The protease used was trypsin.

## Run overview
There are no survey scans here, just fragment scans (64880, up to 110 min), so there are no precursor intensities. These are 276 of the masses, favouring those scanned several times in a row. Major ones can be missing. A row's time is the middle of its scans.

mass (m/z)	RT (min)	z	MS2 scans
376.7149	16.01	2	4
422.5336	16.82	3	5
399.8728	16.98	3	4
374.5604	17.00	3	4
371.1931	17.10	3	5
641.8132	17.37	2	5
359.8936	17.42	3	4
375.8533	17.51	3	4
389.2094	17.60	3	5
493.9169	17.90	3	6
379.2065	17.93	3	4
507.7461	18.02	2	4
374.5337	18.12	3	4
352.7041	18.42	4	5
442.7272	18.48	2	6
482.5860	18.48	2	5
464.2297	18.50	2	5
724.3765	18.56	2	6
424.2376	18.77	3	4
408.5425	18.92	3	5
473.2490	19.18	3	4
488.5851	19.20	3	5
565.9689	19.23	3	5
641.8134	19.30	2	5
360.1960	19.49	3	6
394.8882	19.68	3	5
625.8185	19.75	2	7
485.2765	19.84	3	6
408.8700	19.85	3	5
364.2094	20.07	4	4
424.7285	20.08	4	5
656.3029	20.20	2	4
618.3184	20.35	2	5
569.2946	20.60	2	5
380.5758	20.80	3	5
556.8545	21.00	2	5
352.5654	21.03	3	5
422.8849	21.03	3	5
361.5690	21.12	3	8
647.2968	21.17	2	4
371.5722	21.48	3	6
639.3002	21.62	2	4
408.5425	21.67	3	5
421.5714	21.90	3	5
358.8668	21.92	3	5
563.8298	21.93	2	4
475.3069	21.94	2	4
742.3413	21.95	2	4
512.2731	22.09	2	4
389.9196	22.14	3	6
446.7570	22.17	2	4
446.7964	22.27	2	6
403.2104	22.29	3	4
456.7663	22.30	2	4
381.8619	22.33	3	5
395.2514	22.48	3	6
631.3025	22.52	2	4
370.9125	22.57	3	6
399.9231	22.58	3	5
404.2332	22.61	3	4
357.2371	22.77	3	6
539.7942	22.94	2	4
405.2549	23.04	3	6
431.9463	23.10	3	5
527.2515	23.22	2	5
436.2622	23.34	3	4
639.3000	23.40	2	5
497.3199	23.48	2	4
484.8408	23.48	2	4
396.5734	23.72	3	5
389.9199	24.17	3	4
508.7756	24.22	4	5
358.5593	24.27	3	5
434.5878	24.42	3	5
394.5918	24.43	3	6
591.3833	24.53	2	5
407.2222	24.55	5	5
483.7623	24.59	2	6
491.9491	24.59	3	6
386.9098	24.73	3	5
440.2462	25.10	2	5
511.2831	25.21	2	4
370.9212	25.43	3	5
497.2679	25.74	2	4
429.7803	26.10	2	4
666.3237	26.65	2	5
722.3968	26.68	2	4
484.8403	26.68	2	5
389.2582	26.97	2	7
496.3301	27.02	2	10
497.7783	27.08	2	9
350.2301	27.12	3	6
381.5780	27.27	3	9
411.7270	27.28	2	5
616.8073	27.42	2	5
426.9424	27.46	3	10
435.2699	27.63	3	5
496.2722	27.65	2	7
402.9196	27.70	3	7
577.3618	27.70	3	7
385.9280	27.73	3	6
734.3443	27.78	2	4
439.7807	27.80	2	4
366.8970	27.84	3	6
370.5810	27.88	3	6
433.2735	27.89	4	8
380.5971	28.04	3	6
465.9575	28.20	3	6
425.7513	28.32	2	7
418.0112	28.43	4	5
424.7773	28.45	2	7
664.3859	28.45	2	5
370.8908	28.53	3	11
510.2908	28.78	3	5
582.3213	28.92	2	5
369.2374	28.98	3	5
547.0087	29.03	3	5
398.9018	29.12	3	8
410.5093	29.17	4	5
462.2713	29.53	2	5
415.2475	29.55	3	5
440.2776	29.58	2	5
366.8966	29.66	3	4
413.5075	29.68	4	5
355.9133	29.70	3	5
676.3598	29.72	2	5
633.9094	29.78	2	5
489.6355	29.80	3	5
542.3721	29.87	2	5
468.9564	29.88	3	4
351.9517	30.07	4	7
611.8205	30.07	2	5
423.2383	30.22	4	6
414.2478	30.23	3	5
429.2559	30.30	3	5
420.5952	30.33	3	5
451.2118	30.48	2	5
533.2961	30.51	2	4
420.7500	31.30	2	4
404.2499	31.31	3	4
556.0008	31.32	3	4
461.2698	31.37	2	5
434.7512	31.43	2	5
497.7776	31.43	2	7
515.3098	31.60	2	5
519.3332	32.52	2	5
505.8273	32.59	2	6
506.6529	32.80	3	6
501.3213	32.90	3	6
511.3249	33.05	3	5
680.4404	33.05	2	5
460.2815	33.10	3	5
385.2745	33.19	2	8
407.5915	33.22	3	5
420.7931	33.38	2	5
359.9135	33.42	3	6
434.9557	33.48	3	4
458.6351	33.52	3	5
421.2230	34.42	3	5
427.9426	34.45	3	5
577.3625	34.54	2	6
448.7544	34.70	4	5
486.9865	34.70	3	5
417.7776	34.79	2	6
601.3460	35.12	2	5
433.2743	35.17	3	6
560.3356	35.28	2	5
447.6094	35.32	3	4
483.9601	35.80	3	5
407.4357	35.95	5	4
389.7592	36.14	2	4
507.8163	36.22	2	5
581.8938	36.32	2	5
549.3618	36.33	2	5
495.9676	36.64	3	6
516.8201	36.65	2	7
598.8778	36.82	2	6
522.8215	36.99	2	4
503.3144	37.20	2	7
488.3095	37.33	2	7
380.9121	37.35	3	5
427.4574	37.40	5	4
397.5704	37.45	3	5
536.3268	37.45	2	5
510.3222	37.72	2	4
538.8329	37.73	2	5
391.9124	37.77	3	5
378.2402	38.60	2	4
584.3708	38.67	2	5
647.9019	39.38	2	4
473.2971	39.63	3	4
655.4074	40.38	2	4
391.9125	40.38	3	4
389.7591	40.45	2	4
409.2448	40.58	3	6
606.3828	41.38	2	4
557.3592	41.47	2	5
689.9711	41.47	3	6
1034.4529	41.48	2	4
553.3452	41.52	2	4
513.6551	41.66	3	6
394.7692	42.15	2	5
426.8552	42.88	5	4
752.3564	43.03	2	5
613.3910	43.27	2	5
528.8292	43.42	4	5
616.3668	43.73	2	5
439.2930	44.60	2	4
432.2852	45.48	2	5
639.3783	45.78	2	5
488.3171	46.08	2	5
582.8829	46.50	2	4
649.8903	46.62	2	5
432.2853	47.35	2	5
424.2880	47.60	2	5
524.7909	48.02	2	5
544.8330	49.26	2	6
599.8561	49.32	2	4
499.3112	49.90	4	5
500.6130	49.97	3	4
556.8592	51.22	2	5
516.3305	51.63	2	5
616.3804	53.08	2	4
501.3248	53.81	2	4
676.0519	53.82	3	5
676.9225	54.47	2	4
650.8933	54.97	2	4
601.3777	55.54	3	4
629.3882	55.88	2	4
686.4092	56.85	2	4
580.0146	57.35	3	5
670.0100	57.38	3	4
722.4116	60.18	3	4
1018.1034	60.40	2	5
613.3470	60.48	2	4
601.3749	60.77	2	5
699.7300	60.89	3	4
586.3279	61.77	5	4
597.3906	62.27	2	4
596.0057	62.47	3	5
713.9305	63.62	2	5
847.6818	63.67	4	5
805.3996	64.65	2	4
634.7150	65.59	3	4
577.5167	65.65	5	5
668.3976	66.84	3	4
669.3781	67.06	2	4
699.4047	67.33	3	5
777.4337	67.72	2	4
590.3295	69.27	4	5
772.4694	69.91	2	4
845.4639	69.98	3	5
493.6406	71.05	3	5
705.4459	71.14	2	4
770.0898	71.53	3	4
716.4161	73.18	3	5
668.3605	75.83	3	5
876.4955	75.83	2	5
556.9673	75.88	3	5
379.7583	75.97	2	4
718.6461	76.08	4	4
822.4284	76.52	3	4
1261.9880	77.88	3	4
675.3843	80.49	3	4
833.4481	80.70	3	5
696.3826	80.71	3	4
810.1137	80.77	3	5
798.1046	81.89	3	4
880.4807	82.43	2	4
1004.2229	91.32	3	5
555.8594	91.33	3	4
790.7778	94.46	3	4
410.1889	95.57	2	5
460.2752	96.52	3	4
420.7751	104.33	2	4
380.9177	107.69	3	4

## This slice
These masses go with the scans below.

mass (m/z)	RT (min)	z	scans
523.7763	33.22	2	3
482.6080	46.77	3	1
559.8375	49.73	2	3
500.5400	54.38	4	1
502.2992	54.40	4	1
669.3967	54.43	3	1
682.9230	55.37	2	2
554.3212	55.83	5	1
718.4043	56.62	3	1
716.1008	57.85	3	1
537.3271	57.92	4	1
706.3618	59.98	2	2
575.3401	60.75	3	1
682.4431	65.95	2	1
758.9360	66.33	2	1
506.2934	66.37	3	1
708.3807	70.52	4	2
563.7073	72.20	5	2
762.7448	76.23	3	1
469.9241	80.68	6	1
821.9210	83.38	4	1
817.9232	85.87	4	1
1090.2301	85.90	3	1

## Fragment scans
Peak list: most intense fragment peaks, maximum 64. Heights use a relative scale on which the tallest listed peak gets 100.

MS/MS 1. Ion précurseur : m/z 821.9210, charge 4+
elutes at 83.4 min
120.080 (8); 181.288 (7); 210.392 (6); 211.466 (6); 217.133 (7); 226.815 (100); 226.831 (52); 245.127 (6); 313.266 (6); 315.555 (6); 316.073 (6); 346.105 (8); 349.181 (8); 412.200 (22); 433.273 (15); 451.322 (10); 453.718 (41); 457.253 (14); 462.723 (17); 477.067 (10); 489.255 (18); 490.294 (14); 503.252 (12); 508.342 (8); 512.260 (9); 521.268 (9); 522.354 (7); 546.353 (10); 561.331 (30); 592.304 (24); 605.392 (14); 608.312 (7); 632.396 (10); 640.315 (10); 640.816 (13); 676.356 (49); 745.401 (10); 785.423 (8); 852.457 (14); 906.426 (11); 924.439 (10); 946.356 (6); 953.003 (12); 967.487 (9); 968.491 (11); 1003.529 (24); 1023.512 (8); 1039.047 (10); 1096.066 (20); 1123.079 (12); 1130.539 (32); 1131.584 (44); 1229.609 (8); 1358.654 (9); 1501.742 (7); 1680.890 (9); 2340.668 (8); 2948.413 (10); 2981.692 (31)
Matched peaks:
- imm. F, 120.08
- y2-NH3, 245.13
- y3, 349.18
- b2, 433.27
- b3, 490.29
- y5-H2O, 503.25
- y5, 521.27
- b4, 561.33
- y6, 592.30
- b5, 676.36
- y8, 852.46
- b7-H2O, 906.43
- b7, 924.44
- y14^2+, 953.00
- y9, 967.49
- y9 iso1, 968.49
- y15^2+, 1003.53
- b8, 1023.51
- y16^2+, 1039.05
- y17^2+, 1096.07
- y18-NH3^2+, 1123.08
- y10, 1130.54
- y18^2+, 1131.58
- y11, 1229.61
- y12, 1358.65
Candidate sequences:
1) [+304.2071]-GAGADM[+15.9949]TVANATNK[+304.2071]EVYDFLATASSR: confident

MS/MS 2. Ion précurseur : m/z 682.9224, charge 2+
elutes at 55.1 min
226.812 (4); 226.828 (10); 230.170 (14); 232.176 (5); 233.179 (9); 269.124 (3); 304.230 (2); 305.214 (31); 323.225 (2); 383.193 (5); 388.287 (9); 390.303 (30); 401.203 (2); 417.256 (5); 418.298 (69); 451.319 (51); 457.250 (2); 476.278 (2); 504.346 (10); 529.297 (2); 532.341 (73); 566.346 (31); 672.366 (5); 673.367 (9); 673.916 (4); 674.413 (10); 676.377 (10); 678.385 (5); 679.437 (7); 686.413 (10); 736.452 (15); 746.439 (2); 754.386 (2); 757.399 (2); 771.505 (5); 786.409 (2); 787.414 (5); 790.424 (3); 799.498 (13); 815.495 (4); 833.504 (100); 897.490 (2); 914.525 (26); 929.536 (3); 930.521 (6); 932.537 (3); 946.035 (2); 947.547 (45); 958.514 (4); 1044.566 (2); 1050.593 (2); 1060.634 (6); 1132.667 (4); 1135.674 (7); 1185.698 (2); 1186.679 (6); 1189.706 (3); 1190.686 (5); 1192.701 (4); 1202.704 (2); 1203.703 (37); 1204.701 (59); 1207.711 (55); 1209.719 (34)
Matched peaks:
- internal-NPG, 269.12
- tag ion, 305.21
- internal-PGID, 383.19
- a1, 390.30
- y5^2+, 417.26
- b1, 418.30
- y1, 451.32
- a2, 504.35
- b2, 532.34
- y2, 566.35
- prec-H2O^2+, 673.92
- prec-NH3^2+, 674.41
- y3, 679.44
- b4, 686.41
- y4, 736.45
- a5, 771.51
- b5, 799.50
- y5-H2O, 815.50
- y5, 833.50
- b6, 914.53
- y6-H2O, 929.54
- y6-NH3, 930.52
- y6, 947.55
Candidate sequences:
1) [+304.2071]-INPGIDK[+304.2071]: confident

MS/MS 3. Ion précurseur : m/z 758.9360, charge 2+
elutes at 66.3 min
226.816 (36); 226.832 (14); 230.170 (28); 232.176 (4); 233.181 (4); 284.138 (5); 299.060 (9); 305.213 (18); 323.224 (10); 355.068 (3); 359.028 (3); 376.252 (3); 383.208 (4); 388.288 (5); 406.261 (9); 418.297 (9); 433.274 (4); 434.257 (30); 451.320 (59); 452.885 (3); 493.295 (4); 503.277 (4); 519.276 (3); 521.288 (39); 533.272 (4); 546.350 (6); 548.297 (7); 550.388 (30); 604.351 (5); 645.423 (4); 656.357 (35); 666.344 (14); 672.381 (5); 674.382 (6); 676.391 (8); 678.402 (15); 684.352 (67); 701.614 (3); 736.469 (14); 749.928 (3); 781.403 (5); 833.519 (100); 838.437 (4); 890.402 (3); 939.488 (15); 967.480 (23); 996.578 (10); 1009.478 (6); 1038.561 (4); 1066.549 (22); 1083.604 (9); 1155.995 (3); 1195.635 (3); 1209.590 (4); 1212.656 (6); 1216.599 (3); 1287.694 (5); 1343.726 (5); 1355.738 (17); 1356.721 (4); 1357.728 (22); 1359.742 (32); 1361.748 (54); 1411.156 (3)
Matched peaks:
- internal-PW, 284.14
- tag ion, 305.21
- internal-PWV, 383.21
- a1, 406.26
- b1, 434.26
- y1, 451.32
- a2, 493.30
- b2-H2O, 503.28
- b2, 521.29
- y2, 550.39
- a3, 656.36
- b3-H2O, 666.34
- b3, 684.35
- y3, 736.47
- prec-H2O^2+, 749.93
- b4, 781.40
- y4, 833.52
- a5, 939.49
- b5, 967.48
- y5, 996.58
- a6, 1038.56
- b6, 1066.55
- y6, 1083.60
Candidate sequences:
1) [+304.2071]-ESYPWVK[+304.2071]: confident

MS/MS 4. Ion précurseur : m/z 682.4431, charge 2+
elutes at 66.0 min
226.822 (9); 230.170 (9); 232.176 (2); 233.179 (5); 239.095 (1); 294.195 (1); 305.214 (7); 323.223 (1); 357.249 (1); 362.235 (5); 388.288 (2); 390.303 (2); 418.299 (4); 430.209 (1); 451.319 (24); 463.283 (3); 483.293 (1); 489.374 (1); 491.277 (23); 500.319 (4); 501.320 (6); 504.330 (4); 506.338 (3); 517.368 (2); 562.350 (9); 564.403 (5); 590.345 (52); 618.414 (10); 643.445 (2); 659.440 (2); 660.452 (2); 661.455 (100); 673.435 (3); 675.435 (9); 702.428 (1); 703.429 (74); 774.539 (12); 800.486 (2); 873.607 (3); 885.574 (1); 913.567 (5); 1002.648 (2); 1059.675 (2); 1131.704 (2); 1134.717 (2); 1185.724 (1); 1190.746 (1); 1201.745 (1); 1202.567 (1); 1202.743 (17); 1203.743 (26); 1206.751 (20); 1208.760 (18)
Matched peaks:
- tag ion, 305.21
- b1, 362.24
- y1, 451.32
- a2, 463.28
- b2, 491.28
- a3, 562.35
- y2, 564.40
- b3, 590.35
- y3-H2O, 643.45
- y3, 661.46
- prec-H2O^2+, 673.44
- a4, 675.44
- b4, 703.43
- y4, 774.54
- b5, 800.49
- y5, 873.61
- a6, 885.57
- b6, 913.57
- y6, 1002.65
Candidate sequences:
1) [+304.2071]-GEVIPLK[+304.2071]: confident

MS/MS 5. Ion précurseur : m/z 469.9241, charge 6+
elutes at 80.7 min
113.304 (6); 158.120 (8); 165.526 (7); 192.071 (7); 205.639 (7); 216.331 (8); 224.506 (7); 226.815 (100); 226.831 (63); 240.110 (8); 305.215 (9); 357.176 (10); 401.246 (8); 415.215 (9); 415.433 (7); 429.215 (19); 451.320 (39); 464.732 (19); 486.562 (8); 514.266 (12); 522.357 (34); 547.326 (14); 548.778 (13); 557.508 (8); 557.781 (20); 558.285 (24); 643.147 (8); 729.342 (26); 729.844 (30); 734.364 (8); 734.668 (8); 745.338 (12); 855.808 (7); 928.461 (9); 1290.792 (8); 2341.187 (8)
Matched peaks:
- tag ion, 305.22
- b4^2+, 429.22
- y1, 451.32
- b5^2+, 464.73
- b10^3+, 486.56
- b6^2+, 514.27
- y2, 522.36
- b7-H2O^2+, 548.78
- b7^2+, 557.78
- b7^2+ iso1, 558.29
- b10^2+, 729.34
- b10^2+ iso1, 729.84
- b5, 928.46
Candidate sequences:
1) [+304.2071]-HYDHAVSPMDVALDIGPGLAK[+304.2071]: probable

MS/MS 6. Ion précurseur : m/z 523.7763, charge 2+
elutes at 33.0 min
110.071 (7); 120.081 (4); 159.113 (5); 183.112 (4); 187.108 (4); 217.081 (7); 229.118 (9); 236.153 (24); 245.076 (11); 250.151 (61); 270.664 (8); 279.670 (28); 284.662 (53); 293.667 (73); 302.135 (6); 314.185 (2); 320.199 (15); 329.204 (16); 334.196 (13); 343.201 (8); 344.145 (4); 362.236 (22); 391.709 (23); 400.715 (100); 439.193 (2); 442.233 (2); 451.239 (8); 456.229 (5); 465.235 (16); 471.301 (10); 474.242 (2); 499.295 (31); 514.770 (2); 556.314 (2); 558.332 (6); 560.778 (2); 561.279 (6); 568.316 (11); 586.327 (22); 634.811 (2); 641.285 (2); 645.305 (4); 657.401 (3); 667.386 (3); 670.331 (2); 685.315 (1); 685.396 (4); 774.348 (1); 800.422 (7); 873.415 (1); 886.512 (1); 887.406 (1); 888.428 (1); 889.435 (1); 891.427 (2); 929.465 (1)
Matched peaks:
- imm. H, 110.07
- internal-SV-CO, 159.11
- internal-SV, 187.11
- internal-DE-CO, 217.08
- y2-H2O, 229.12
- internal-DE, 245.08
- internal-SVD, 302.14
- b4-H2O^2+, 334.20
- b4^2+, 343.20
- y3-H2O, 344.15
- b1, 362.24
- b5-H2O^2+, 391.71
- b5^2+, 400.72
- internal-HSVD, 439.19
- b6-H2O^2+, 456.23
- b6^2+, 465.24
- a2, 471.30
- b2, 499.30
- prec-H2O^2+, 514.77
- a3, 558.33
- b3-H2O, 568.32
- b3, 586.33
- a4, 657.40
- b4-H2O, 667.39
- y6, 685.32
- b4, 685.40
- b5, 800.42
- b6, 929.47
Candidate sequences:
1) [+304.2071]-GHSVDEV: confident

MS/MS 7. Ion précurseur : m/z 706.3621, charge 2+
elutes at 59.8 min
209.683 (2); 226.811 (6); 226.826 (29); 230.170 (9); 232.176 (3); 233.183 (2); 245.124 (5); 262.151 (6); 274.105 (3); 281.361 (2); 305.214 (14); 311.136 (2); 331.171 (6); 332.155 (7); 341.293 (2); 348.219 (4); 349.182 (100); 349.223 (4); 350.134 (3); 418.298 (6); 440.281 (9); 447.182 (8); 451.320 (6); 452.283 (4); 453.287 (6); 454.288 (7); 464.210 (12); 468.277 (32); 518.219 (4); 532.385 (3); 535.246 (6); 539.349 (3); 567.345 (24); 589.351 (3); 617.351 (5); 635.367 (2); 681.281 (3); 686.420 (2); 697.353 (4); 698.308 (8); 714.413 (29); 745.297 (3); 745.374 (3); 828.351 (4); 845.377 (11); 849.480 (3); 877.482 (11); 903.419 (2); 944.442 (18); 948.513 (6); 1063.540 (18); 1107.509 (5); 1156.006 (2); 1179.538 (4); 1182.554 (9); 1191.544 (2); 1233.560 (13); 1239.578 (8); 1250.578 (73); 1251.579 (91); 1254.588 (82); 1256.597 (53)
Matched peaks:
- y2-NH3, 245.12
- y2, 262.15
- internal-AN[+0.9840]S, 274.11
- tag ion, 305.21
- internal-FY, 311.14
- y3-H2O, 331.17
- y3-NH3, 332.16
- y3, 349.18
- internal-YAN[+0.9840], 350.13
- a1, 440.28
- y4-NH3, 447.18
- y4, 464.21
- b1, 468.28
- y5-NH3, 518.22
- y5, 535.25
- a2, 539.35
- b2, 567.35
- y6-NH3, 681.28
- a3, 686.42
- prec-H2O^2+, 697.35
- y6, 698.31
- b3, 714.41
- y7-NH3, 828.35
- y7, 845.38
- a4, 849.48
- b4, 877.48
- y8, 944.44
- b5, 948.51
- b6, 1063.54
Candidate sequences:
1) [+304.2071]-YVFYAN[+0.9840]SSR: confident

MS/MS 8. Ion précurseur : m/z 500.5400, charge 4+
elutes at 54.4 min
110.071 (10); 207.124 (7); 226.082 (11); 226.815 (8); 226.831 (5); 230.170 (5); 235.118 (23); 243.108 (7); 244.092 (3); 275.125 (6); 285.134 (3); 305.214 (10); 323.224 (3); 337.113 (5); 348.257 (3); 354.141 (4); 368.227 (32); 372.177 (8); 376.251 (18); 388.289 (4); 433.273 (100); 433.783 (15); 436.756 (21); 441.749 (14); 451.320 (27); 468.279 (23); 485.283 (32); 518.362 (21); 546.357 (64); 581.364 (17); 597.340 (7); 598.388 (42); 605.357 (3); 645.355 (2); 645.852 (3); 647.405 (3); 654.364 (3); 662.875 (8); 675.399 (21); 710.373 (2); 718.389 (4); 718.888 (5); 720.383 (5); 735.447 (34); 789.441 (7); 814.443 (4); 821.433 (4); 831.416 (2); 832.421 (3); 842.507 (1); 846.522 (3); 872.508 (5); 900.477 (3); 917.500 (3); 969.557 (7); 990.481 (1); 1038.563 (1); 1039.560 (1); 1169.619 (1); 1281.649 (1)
Matched peaks:
- imm. H, 110.07
- internal-PH-CO, 207.12
- internal-EN-H2O, 226.08
- internal-PH, 235.12
- internal-NQ, 243.11
- internal-EN, 244.09
- internal-HH, 275.13
- internal-HF, 285.13
- tag ion, 305.21
- a1, 348.26
- y3^2+, 368.23
- internal-PHH, 372.18
- b1, 376.25
- b2, 433.27
- y4^2+, 436.76
- y1, 451.32
- y5^2+, 485.28
- a3, 518.36
- b3, 546.36
- y2-NH3, 581.36
- y7-NH3^2+, 597.34
- y2, 598.39
- a4, 647.41
- y8-NH3^2+, 654.36
- y8^2+, 662.88
- b4, 675.40
- y9-H2O^2+, 718.39
- y9-NH3^2+, 718.89
- y3, 735.45
- b5, 789.44
- y4, 872.51
- b6-NH3, 900.48
- b6, 917.50
- y5, 969.56
Candidate sequences:
1) [+304.2071]-AGLENQLPHHFK[+304.2071]: confident

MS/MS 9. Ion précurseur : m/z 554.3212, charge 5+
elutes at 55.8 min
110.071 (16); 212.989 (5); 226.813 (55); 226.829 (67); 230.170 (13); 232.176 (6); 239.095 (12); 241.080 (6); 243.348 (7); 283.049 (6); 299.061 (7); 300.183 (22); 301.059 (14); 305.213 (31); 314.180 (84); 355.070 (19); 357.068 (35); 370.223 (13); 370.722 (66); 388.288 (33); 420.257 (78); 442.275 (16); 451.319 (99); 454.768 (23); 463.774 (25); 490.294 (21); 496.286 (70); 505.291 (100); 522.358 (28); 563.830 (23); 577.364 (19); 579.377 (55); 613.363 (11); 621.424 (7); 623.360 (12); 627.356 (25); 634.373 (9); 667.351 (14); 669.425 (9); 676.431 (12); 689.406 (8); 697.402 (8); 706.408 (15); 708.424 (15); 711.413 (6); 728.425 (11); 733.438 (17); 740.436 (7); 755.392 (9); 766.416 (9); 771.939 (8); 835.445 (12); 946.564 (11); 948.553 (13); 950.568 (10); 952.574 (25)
Matched peaks:
- imm. H, 110.07
- tag ion, 305.21
- b3^2+, 314.18
- b4^2+, 370.72
- b5^2+, 420.26
- y1, 451.32
- b6-H2O^2+, 454.77
- b6^2+, 463.77
- b2, 490.29
- b7-H2O^2+, 505.29
- y2, 522.36
- b8^2+, 563.83
- internal-SGK[+304.2071], 577.36
- y3, 579.38
- b9^2+, 613.36
- b3, 627.36
- internal-VSGK[+304.2071], 676.43
- internal-SGK[+304.2071]E, 706.41
- y4, 708.42
- y8^2+, 728.43
- b4, 740.44
- y9^2+, 771.94
Candidate sequences:
1) [+304.2071]-NAHLVSTVVSGK[+304.2071]EEEGAK[+304.2071]: confident

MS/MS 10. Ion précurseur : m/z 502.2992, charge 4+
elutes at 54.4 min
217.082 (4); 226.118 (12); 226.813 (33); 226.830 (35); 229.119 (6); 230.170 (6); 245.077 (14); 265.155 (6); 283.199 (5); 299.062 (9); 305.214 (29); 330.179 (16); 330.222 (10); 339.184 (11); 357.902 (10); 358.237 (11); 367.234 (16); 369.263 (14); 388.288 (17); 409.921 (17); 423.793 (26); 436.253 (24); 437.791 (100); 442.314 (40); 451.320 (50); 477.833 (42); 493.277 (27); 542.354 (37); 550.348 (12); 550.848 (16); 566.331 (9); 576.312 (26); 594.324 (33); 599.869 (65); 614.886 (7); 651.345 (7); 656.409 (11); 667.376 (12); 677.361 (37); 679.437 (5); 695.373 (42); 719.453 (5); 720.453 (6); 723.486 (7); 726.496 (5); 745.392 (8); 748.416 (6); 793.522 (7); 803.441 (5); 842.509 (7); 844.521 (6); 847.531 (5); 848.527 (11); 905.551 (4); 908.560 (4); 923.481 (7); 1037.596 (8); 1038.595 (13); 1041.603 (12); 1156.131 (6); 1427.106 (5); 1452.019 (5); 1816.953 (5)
Matched peaks:
- internal-DE-CO, 217.08
- internal-LD, 229.12
- internal-DE, 245.08
- tag ion, 305.21
- b1, 436.25
- y2^2+, 442.31
- y1, 451.32
- y3^2+, 477.83
- b2, 493.28
- y4^2+, 542.35
- a3, 566.33
- b3-H2O, 576.31
- b3, 594.32
- y5^2+, 599.87
- y6^2+, 656.41
- a4, 667.38
- b4-H2O, 677.36
- b4, 695.37
- internal-DEAK[+304.2071], 748.42
- b6, 923.48
Candidate sequences:
1) [+304.2071]-MGTTLDEAK[+304.2071]K[+304.2071]: confident

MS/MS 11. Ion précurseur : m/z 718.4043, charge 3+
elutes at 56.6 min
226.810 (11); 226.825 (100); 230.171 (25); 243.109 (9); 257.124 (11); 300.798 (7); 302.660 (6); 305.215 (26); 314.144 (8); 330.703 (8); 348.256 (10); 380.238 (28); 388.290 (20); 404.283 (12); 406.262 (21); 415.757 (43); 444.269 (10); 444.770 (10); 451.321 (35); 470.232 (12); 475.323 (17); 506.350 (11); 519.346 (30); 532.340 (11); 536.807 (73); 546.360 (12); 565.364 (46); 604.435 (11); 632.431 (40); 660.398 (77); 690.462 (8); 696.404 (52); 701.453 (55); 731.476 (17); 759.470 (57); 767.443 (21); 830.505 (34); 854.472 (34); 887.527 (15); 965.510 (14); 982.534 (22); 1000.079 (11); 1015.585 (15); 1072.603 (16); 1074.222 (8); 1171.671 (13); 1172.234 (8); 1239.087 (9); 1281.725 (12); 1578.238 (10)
Matched peaks:
- internal-GQG, 243.11
- internal-AGQ, 257.12
- tag ion, 305.22
- internal-AGQG, 314.14
- a1, 348.26
- y1, 451.32
- b2, 475.32
- b3, 546.36
- y2, 565.36
- b5, 660.40
- y3, 696.40
- a6, 731.48
- b6, 759.47
- y4, 767.44
- b7, 830.51
- y5, 854.47
- b8, 887.53
- y6-NH3, 965.51
- y6, 982.53
- b9, 1015.59
- b10, 1072.60
- b11, 1171.67
- b12-H2O, 1281.73
Candidate sequences:
1) [+304.2071]-AVAGGVAGQGVQSAMNK[+304.2071]: confident

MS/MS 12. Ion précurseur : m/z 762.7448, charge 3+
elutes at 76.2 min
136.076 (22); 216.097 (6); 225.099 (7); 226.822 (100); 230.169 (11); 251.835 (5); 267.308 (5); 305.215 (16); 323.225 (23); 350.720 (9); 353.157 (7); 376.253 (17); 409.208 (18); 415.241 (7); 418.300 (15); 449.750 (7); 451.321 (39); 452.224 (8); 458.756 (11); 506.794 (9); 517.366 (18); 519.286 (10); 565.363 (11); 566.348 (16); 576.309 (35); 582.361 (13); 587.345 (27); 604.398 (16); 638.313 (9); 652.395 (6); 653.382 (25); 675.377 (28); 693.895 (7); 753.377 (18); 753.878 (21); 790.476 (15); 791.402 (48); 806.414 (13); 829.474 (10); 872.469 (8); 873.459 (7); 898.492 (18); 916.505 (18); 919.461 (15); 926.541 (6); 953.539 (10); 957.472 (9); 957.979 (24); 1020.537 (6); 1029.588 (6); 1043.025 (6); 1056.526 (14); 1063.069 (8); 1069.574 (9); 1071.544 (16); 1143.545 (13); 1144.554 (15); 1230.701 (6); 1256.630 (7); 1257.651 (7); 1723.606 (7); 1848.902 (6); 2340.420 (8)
Matched peaks:
- imm. Y, 136.08
- tag ion, 305.22
- internal-SHQ, 353.16
- b1, 376.25
- y3, 452.22
- b3, 587.35
- b10-NH3^2+, 675.38
- y6, 791.40
- b5, 829.47
- b6-H2O, 898.49
- b6, 916.51
- y7, 919.46
- b7, 1029.59
- y8, 1056.53
- y9, 1143.55
- y9 iso1, 1144.55
- y10, 1256.63
Candidate sequences:
1) [+304.2071]-APNIESIISHQPLEYNR as its M+1 isotope: confident

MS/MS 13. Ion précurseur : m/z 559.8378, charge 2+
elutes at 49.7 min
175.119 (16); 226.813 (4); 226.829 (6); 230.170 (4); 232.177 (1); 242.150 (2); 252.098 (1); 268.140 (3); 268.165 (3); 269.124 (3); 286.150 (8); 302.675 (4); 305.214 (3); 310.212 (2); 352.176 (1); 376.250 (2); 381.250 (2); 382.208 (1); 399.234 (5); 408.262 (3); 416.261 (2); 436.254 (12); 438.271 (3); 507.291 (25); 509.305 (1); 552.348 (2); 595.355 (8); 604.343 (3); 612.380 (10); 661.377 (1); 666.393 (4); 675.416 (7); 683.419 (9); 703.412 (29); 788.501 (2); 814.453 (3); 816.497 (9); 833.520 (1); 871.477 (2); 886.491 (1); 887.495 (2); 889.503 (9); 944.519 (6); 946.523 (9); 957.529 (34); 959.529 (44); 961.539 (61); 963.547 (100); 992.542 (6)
Matched peaks:
- y1, 175.12
- internal-APV, 268.17
- y2-NH3, 286.15
- tag ion, 305.21
- internal-PVI, 310.21
- internal-APVI, 381.25
- y3-NH3, 399.23
- a1, 408.26
- y3, 416.26
- b1, 436.25
- internal-PVIQ, 438.27
- b2, 507.29
- y5-NH3, 595.36
- b3, 604.34
- y5, 612.38
- y6-NH3, 666.39
- a4, 675.42
- y6, 683.42
- b4, 703.41
- a5, 788.50
- b5, 816.50
Candidate sequences:
1) [+304.2071]-MAPVIQR: confident

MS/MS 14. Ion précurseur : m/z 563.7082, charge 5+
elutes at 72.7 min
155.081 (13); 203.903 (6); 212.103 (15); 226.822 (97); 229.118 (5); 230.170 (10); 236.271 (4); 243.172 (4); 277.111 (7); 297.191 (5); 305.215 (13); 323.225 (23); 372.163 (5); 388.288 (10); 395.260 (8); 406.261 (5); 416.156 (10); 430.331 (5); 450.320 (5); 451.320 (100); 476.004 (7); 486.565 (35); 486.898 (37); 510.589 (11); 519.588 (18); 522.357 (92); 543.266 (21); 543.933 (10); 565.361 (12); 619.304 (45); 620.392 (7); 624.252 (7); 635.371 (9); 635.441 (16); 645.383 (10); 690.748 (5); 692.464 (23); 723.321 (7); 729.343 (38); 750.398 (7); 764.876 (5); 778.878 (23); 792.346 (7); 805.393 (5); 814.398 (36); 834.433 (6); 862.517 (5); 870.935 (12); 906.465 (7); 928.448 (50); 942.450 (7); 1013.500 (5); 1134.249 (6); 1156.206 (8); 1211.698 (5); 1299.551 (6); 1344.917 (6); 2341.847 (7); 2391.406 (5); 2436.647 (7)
The same neutral mass as scan 5, in a different charge state, but 8 min earlier. Shared peaks include scan 5's b10^2+, b10^3+, y1 and y2.
Matched peaks:
- internal-GP, 155.08
- internal-GPG, 212.10
- internal-LD, 229.12
- tag ion, 305.22
- y5^2+, 395.26
- internal-YDH, 416.16
- y1, 451.32
- b10^3+, 486.57
- b10^3+ iso1, 486.90
- b11^3+, 519.59
- y2, 522.36
- b12^3+, 543.27
- b14^3+, 619.30
- y3, 635.44
- y4, 692.46
- b10^2+, 729.34
- b11^2+, 778.88
- b12-H2O^2+, 805.39
- b12^2+, 814.40
- b13^2+, 870.94
- b16^2+, 1013.50
Candidate sequences:
1) [+304.2071]-HYDHAVSPMDVALDIGPGLAK[+304.2071]: confident

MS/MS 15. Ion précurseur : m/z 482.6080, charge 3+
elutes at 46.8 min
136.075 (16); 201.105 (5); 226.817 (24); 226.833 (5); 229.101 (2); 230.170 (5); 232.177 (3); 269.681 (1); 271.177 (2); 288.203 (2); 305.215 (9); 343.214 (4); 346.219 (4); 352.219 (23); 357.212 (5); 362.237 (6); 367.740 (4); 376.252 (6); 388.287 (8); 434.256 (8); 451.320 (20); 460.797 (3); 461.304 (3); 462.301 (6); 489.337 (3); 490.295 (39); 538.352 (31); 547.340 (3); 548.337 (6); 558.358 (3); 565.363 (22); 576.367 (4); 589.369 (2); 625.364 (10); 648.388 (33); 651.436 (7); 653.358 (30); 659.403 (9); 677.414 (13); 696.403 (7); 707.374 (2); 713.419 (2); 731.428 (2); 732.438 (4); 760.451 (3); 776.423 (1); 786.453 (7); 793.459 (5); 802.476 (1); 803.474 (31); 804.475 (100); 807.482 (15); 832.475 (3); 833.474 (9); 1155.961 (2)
Matched peaks:
- imm. Y, 136.08
- tag ion, 305.22
- b1, 362.24
- y1, 451.32
- a2, 462.30
- b2, 490.30
- y2-NH3, 548.34
- y2, 565.36
- a3, 625.36
- b3, 653.36
- y3, 696.40
- y4-NH3, 776.42
- y4, 793.46
Candidate sequences:
1) [+304.2071]-GQYPMNK[+304.2071]: confident

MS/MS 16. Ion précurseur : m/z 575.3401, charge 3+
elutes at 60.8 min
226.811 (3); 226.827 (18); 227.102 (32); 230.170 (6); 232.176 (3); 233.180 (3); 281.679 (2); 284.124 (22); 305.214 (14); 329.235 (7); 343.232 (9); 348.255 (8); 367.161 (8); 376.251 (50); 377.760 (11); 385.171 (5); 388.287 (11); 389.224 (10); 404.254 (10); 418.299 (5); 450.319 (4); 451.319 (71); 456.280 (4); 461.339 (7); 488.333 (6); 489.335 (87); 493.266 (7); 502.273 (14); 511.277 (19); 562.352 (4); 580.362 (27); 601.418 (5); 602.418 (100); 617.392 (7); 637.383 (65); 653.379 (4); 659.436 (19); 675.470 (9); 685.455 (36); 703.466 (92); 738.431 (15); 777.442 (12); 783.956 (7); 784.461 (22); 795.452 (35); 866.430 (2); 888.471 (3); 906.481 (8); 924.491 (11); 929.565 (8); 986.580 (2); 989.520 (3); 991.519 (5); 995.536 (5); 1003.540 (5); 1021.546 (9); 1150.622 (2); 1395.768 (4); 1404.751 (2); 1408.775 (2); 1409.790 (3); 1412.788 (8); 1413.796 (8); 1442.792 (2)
Matched peaks:
- internal-PE, 227.10
- y2-H2O^2+, 281.68
- internal-PEG, 284.12
- tag ion, 305.21
- a1, 348.26
- b1, 376.25
- internal-TPEG, 385.17
- y5-H2O^2+, 389.22
- y1, 451.32
- a2, 461.34
- b2, 489.34
- y7-H2O^2+, 502.27
- y7^2+, 511.28
- y2-H2O, 562.35
- y2, 580.36
- b3, 602.42
- y3, 637.38
- a4, 675.47
- b4-H2O, 685.46
- b4, 703.47
- y4, 738.43
- y5-H2O, 777.44
- y5, 795.45
- y6-H2O, 906.48
- y6, 924.49
- b6, 929.57
- b7, 986.58
- y7-H2O, 1003.54
- y7, 1021.55
Candidate sequences:
1) [+304.2071]-ALLTPEGTGEK[+304.2071]: confident

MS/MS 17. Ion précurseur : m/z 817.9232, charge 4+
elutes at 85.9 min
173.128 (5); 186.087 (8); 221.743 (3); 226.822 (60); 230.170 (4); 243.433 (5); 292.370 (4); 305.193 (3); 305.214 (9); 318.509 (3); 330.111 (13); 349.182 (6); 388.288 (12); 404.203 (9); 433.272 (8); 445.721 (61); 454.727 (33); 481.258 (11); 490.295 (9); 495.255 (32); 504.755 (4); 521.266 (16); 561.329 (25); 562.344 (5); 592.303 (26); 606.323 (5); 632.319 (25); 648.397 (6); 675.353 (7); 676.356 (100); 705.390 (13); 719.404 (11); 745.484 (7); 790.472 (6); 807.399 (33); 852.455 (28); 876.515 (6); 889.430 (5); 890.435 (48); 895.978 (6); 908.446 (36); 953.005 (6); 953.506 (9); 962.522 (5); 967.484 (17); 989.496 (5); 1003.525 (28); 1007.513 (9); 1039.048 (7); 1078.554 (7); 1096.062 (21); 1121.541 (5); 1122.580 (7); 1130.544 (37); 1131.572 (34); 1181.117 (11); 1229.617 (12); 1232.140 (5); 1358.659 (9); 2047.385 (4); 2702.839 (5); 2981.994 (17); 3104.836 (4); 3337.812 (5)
Compared with scan 1, this peptide measures about 15.99 Da lighter. The peaks in common include that scan's y10, y11, y12, y14^2+, y15^2+, y16^2+, y17^2+ and y18^2+. Shifted by that mass: that scan's b7 to 908.45, b8 to 1007.51.
Matched peaks:
- internal-AN, 186.09
- tag ion, 305.21
- y3, 349.18
- b2, 433.27
- b3, 490.30
- y5, 521.27
- b4, 561.33
- y6, 592.30
- internal-TNK[+304.2071], 648.40
- b5, 676.36
- y7, 705.39
- b6, 807.40
- y8, 852.46
- b7-H2O, 890.44
- y13^2+, 895.98
- b7, 908.45
- y14^2+, 953.01
- y14^2+ iso1, 953.51
- y9, 967.48
- b8-H2O, 989.50
- y15^2+, 1003.53
- b8, 1007.51
- y16^2+, 1039.05
- b9, 1078.55
- y17^2+, 1096.06
- y18-H2O^2+, 1122.58
- y10, 1130.54
- y18^2+, 1131.57
- y19^2+, 1181.12
- y11, 1229.62
- y12, 1358.66
Candidate sequences:
1) [+304.2071]-GAGADMTVANATNK[+304.2071]EVYDFLATASSR: confident

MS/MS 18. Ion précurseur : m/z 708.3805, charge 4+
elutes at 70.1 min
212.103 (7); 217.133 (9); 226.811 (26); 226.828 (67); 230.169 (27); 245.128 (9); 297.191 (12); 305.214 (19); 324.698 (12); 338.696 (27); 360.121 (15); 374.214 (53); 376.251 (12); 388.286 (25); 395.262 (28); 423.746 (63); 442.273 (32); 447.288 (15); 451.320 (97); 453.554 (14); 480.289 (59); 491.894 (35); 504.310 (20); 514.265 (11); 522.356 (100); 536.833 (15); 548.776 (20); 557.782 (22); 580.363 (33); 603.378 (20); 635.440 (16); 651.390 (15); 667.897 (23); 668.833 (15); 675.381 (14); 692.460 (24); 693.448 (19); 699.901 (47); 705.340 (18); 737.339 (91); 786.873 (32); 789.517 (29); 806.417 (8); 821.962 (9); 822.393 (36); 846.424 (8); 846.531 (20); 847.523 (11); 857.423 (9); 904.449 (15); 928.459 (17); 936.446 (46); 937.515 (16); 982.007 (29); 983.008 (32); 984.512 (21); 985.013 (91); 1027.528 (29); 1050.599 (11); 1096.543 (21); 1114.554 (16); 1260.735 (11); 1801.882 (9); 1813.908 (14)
Compared with scan 14, the neutral mass is about 15.99 Da heavier. Shared peaks include that scan's y1, y2, y3, y4 and y5^2+. Shifted by that mass, divided by the ion's charge: scan 14's b10^2+ to 737.34, b10^3+ to 491.89, b11^2+ to 786.87, b12^2+ to 822.39.
Matched peaks:
- internal-GPG, 212.10
- tag ion, 305.21
- internal-PM[+15.9949]D, 360.12
- y5^2+, 395.26
- b1, 442.27
- y1, 451.32
- b9^3+, 453.55
- b10^3+, 491.89
- b6^2+, 514.27
- y2, 522.36
- b7-H2O^2+, 548.78
- b7^2+, 557.78
- y3, 635.44
- y4, 692.46
- b10^2+, 737.34
- b11^2+, 786.87
- y5, 789.52
- b12^2+, 822.39
- y6, 846.53
- b4, 857.42
- b5, 928.46
- b14^2+, 936.45
- b6, 1027.53
- b7-H2O, 1096.54
- b7, 1114.55
Candidate sequences:
1) [+304.2071]-HYDHAVSPM[+15.9949]DVALDIGPGLAK[+304.2071]: confident

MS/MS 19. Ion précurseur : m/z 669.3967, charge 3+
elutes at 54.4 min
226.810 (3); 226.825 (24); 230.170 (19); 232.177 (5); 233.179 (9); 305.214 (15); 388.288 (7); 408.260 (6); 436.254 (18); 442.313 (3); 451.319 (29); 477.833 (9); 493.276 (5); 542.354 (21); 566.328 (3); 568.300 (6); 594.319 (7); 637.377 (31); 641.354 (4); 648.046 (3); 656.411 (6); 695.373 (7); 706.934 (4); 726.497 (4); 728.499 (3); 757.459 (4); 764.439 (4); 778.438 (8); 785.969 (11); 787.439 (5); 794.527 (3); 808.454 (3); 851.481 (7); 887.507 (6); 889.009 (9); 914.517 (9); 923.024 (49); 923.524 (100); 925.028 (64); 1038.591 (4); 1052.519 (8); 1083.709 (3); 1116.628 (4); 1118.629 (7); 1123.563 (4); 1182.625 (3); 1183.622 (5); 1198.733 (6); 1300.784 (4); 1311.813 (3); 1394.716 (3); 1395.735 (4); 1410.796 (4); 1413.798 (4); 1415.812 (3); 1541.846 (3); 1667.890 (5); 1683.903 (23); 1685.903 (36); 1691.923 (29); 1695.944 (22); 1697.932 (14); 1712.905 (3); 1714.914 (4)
Same neutral mass as scan 10, at another charge and at about the same time. Shared peaks include that scan's b2, b3, b4, y1, y2^2+, y3^2+, y4^2+ and y6^2+.
Matched peaks:
- tag ion, 305.21
- a1, 408.26
- b1, 436.25
- y2^2+, 442.31
- y1, 451.32
- y3^2+, 477.83
- b2, 493.28
- y4^2+, 542.35
- a3, 566.33
- b3, 594.32
- y6^2+, 656.41
- b4, 695.37
- y7^2+, 706.93
- y8^2+, 757.46
- b9^2+, 778.44
- y9^2+, 785.97
- b5, 808.45
- b7, 1052.52
- y4, 1083.71
- b8, 1123.56
- y5, 1198.73
- y6, 1311.81
Candidate sequences:
1) [+304.2071]-MGTTLDEAK[+304.2071]K[+304.2071]: confident

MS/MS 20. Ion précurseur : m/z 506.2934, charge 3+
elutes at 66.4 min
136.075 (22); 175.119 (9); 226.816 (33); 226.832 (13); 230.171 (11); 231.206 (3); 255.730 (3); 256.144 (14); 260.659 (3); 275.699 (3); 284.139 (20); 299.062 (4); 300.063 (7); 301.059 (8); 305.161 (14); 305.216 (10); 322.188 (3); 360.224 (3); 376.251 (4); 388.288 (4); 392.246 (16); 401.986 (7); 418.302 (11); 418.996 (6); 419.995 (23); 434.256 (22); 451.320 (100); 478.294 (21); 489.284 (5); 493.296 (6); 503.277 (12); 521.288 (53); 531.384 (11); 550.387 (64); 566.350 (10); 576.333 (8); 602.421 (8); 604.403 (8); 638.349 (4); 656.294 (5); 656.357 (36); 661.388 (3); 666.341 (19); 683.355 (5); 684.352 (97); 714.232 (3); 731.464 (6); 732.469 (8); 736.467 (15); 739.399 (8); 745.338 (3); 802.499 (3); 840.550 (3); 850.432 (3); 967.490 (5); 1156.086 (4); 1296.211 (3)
Same neutral mass as scan 3, in a different charge state and at about the same time. The peaks in common include that scan's b1, b2, b3, b5, y1, y2 and y3.
Matched peaks:
- imm. Y, 136.08
- internal-PW-CO, 256.14
- y2^2+, 275.70
- internal-PW, 284.14
- tag ion, 305.22
- y3-NH3^2+, 360.22
- b1, 434.26
- y1, 451.32
- a2, 493.30
- b2-H2O, 503.28
- b2, 521.29
- y2, 550.39
- a3, 656.36
- b3-H2O, 666.34
- b3, 684.35
- y3, 736.47
- b5, 967.49
Candidate sequences:
1) [+304.2071]-ESYPWVK[+304.2071]: confident

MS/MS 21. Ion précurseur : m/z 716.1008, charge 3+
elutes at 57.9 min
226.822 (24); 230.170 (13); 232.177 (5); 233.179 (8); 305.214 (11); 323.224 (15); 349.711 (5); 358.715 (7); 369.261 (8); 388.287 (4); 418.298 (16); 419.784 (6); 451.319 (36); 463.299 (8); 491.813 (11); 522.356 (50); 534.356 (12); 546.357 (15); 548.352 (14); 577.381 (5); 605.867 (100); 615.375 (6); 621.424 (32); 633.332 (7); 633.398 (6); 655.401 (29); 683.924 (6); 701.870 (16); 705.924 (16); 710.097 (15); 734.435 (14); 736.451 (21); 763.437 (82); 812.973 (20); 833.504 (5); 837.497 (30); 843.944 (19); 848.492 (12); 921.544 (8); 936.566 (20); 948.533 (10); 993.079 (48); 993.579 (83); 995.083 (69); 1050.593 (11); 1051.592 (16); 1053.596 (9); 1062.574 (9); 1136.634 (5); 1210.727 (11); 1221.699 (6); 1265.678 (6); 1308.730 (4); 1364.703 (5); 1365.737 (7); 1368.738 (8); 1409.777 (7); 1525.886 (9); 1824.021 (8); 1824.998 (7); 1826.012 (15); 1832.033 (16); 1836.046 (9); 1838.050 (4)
Matched peaks:
- tag ion, 305.21
- b1^2+, 369.26
- b2^2+, 419.78
- y1, 451.32
- b3^2+, 463.30
- b4^2+, 491.81
- y2, 522.36
- b5^2+, 548.35
- b6^2+, 605.87
- y3, 621.42
- b7^2+, 655.40
- b8^2+, 705.92
- prec-H2O^3+, 710.10
- y4, 736.45
- b9^2+, 763.44
- b10^2+, 812.97
- y5, 837.50
- b11^2+, 848.49
- y6, 936.57
- y7, 1051.59
- b6, 1210.73
- y9, 1221.70
- y10, 1308.73
- y11, 1409.78
Candidate sequences:
1) [+304.2071]-K[+304.2071]TSGIDVTDVAK[+304.2071]: confident

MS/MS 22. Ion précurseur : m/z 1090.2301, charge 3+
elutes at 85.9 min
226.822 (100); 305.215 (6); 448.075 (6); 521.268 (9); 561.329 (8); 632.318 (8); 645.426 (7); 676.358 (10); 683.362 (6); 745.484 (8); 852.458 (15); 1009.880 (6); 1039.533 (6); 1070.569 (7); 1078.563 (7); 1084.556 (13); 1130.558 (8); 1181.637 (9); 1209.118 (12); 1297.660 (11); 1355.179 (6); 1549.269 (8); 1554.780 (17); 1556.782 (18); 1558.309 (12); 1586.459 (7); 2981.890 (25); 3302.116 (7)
The same neutral mass as scan 17, in a different charge state and at about the same time. Shared peaks include scan 17's b4, b5, y5, y8 and y10.
Matched peaks:
- tag ion, 305.22
- y5, 521.27
- b4, 561.33
- b5, 676.36
- y8, 852.46
- prec-NH3^3+, 1084.56
- y10, 1130.56
- b18^2+, 1209.12
Candidate sequences:
1) [+304.2071]-GAGADMTVANATNK[+304.2071]EVYDFLATASSR: possible

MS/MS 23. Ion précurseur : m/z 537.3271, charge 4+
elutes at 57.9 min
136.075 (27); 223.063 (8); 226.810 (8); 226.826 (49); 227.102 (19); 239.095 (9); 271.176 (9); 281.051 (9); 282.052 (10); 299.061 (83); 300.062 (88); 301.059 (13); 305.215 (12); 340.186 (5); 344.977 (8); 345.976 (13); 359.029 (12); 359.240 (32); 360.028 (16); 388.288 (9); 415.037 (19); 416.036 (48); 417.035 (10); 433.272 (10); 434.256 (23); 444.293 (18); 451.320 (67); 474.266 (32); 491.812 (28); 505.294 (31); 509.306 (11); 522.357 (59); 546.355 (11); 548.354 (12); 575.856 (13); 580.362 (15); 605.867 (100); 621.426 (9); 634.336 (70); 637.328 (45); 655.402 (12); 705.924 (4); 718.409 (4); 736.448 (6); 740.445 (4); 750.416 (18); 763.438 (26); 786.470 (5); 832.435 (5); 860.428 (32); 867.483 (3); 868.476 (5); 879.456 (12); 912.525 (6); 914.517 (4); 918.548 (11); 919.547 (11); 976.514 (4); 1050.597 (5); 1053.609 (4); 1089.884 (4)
Same neutral mass as scan 21, in a different charge state and at about the same time. Recurring here: that scan's b6^2+, b7^2+, b8^2+, b9^2+, y1, y2, y3 and y4.
Matched peaks:
- tag ion, 305.22
- y1, 451.32
- b4^2+, 491.81
- y2, 522.36
- b5^2+, 548.35
- b6^2+, 605.87
- y3, 621.43
- b7^2+, 655.40
- b8^2+, 705.92
- y4, 736.45
- b9^2+, 763.44
- y6-NH3, 919.55
Candidate sequences:
1) [+304.2071]-K[+304.2071]TSGIDVTDVAK[+304.2071]: confident

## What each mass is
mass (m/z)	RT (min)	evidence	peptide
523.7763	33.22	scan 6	[+304.2071]-GHSVDEV
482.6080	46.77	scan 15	[+304.2071]-GQYPMNK[+304.2071]
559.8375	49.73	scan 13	[+304.2071]-MAPVIQR
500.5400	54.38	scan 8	[+304.2071]-AGLENQLPHHFK[+304.2071]
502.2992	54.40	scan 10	[+304.2071]-MGTTLDEAK[+304.2071]K[+304.2071]
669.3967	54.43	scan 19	[+304.2071]-MGTTLDEAK[+304.2071]K[+304.2071]
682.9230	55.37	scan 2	[+304.2071]-INPGIDK[+304.2071]
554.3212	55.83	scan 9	[+304.2071]-NAHLVSTVVSGK[+304.2071]EEEGAK[+304.2071]
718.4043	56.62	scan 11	[+304.2071]-AVAGGVAGQGVQSAMNK[+304.2071]
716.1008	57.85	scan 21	[+304.2071]-K[+304.2071]TSGIDVTDVAK[+304.2071]
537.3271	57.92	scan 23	[+304.2071]-K[+304.2071]TSGIDVTDVAK[+304.2071]
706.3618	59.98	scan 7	[+304.2071]-YVFYAN[+0.9840]SSR
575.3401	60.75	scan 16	[+304.2071]-ALLTPEGTGEK[+304.2071]
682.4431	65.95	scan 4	[+304.2071]-GEVIPLK[+304.2071]
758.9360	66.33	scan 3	[+304.2071]-ESYPWVK[+304.2071]
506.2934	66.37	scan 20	[+304.2071]-ESYPWVK[+304.2071]
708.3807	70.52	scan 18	[+304.2071]-HYDHAVSPM[+15.9949]DVALDIGPGLAK[+304.2071]
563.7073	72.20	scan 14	[+304.2071]-HYDHAVSPMDVALDIGPGLAK[+304.2071]
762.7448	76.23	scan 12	[+304.2071]-APNIESIISHQPLEYNR as its M+1 isotope
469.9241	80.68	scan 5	[+304.2071]-HYDHAVSPMDVALDIGPGLAK[+304.2071]
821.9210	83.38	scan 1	[+304.2071]-GAGADM[+15.9949]TVANATNK[+304.2071]EVYDFLATASSR
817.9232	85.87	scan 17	[+304.2071]-GAGADMTVANATNK[+304.2071]EVYDFLATASSR
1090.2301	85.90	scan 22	[+304.2071]-GAGADMTVANATNK[+304.2071]EVYDFLATASSR (uncertain)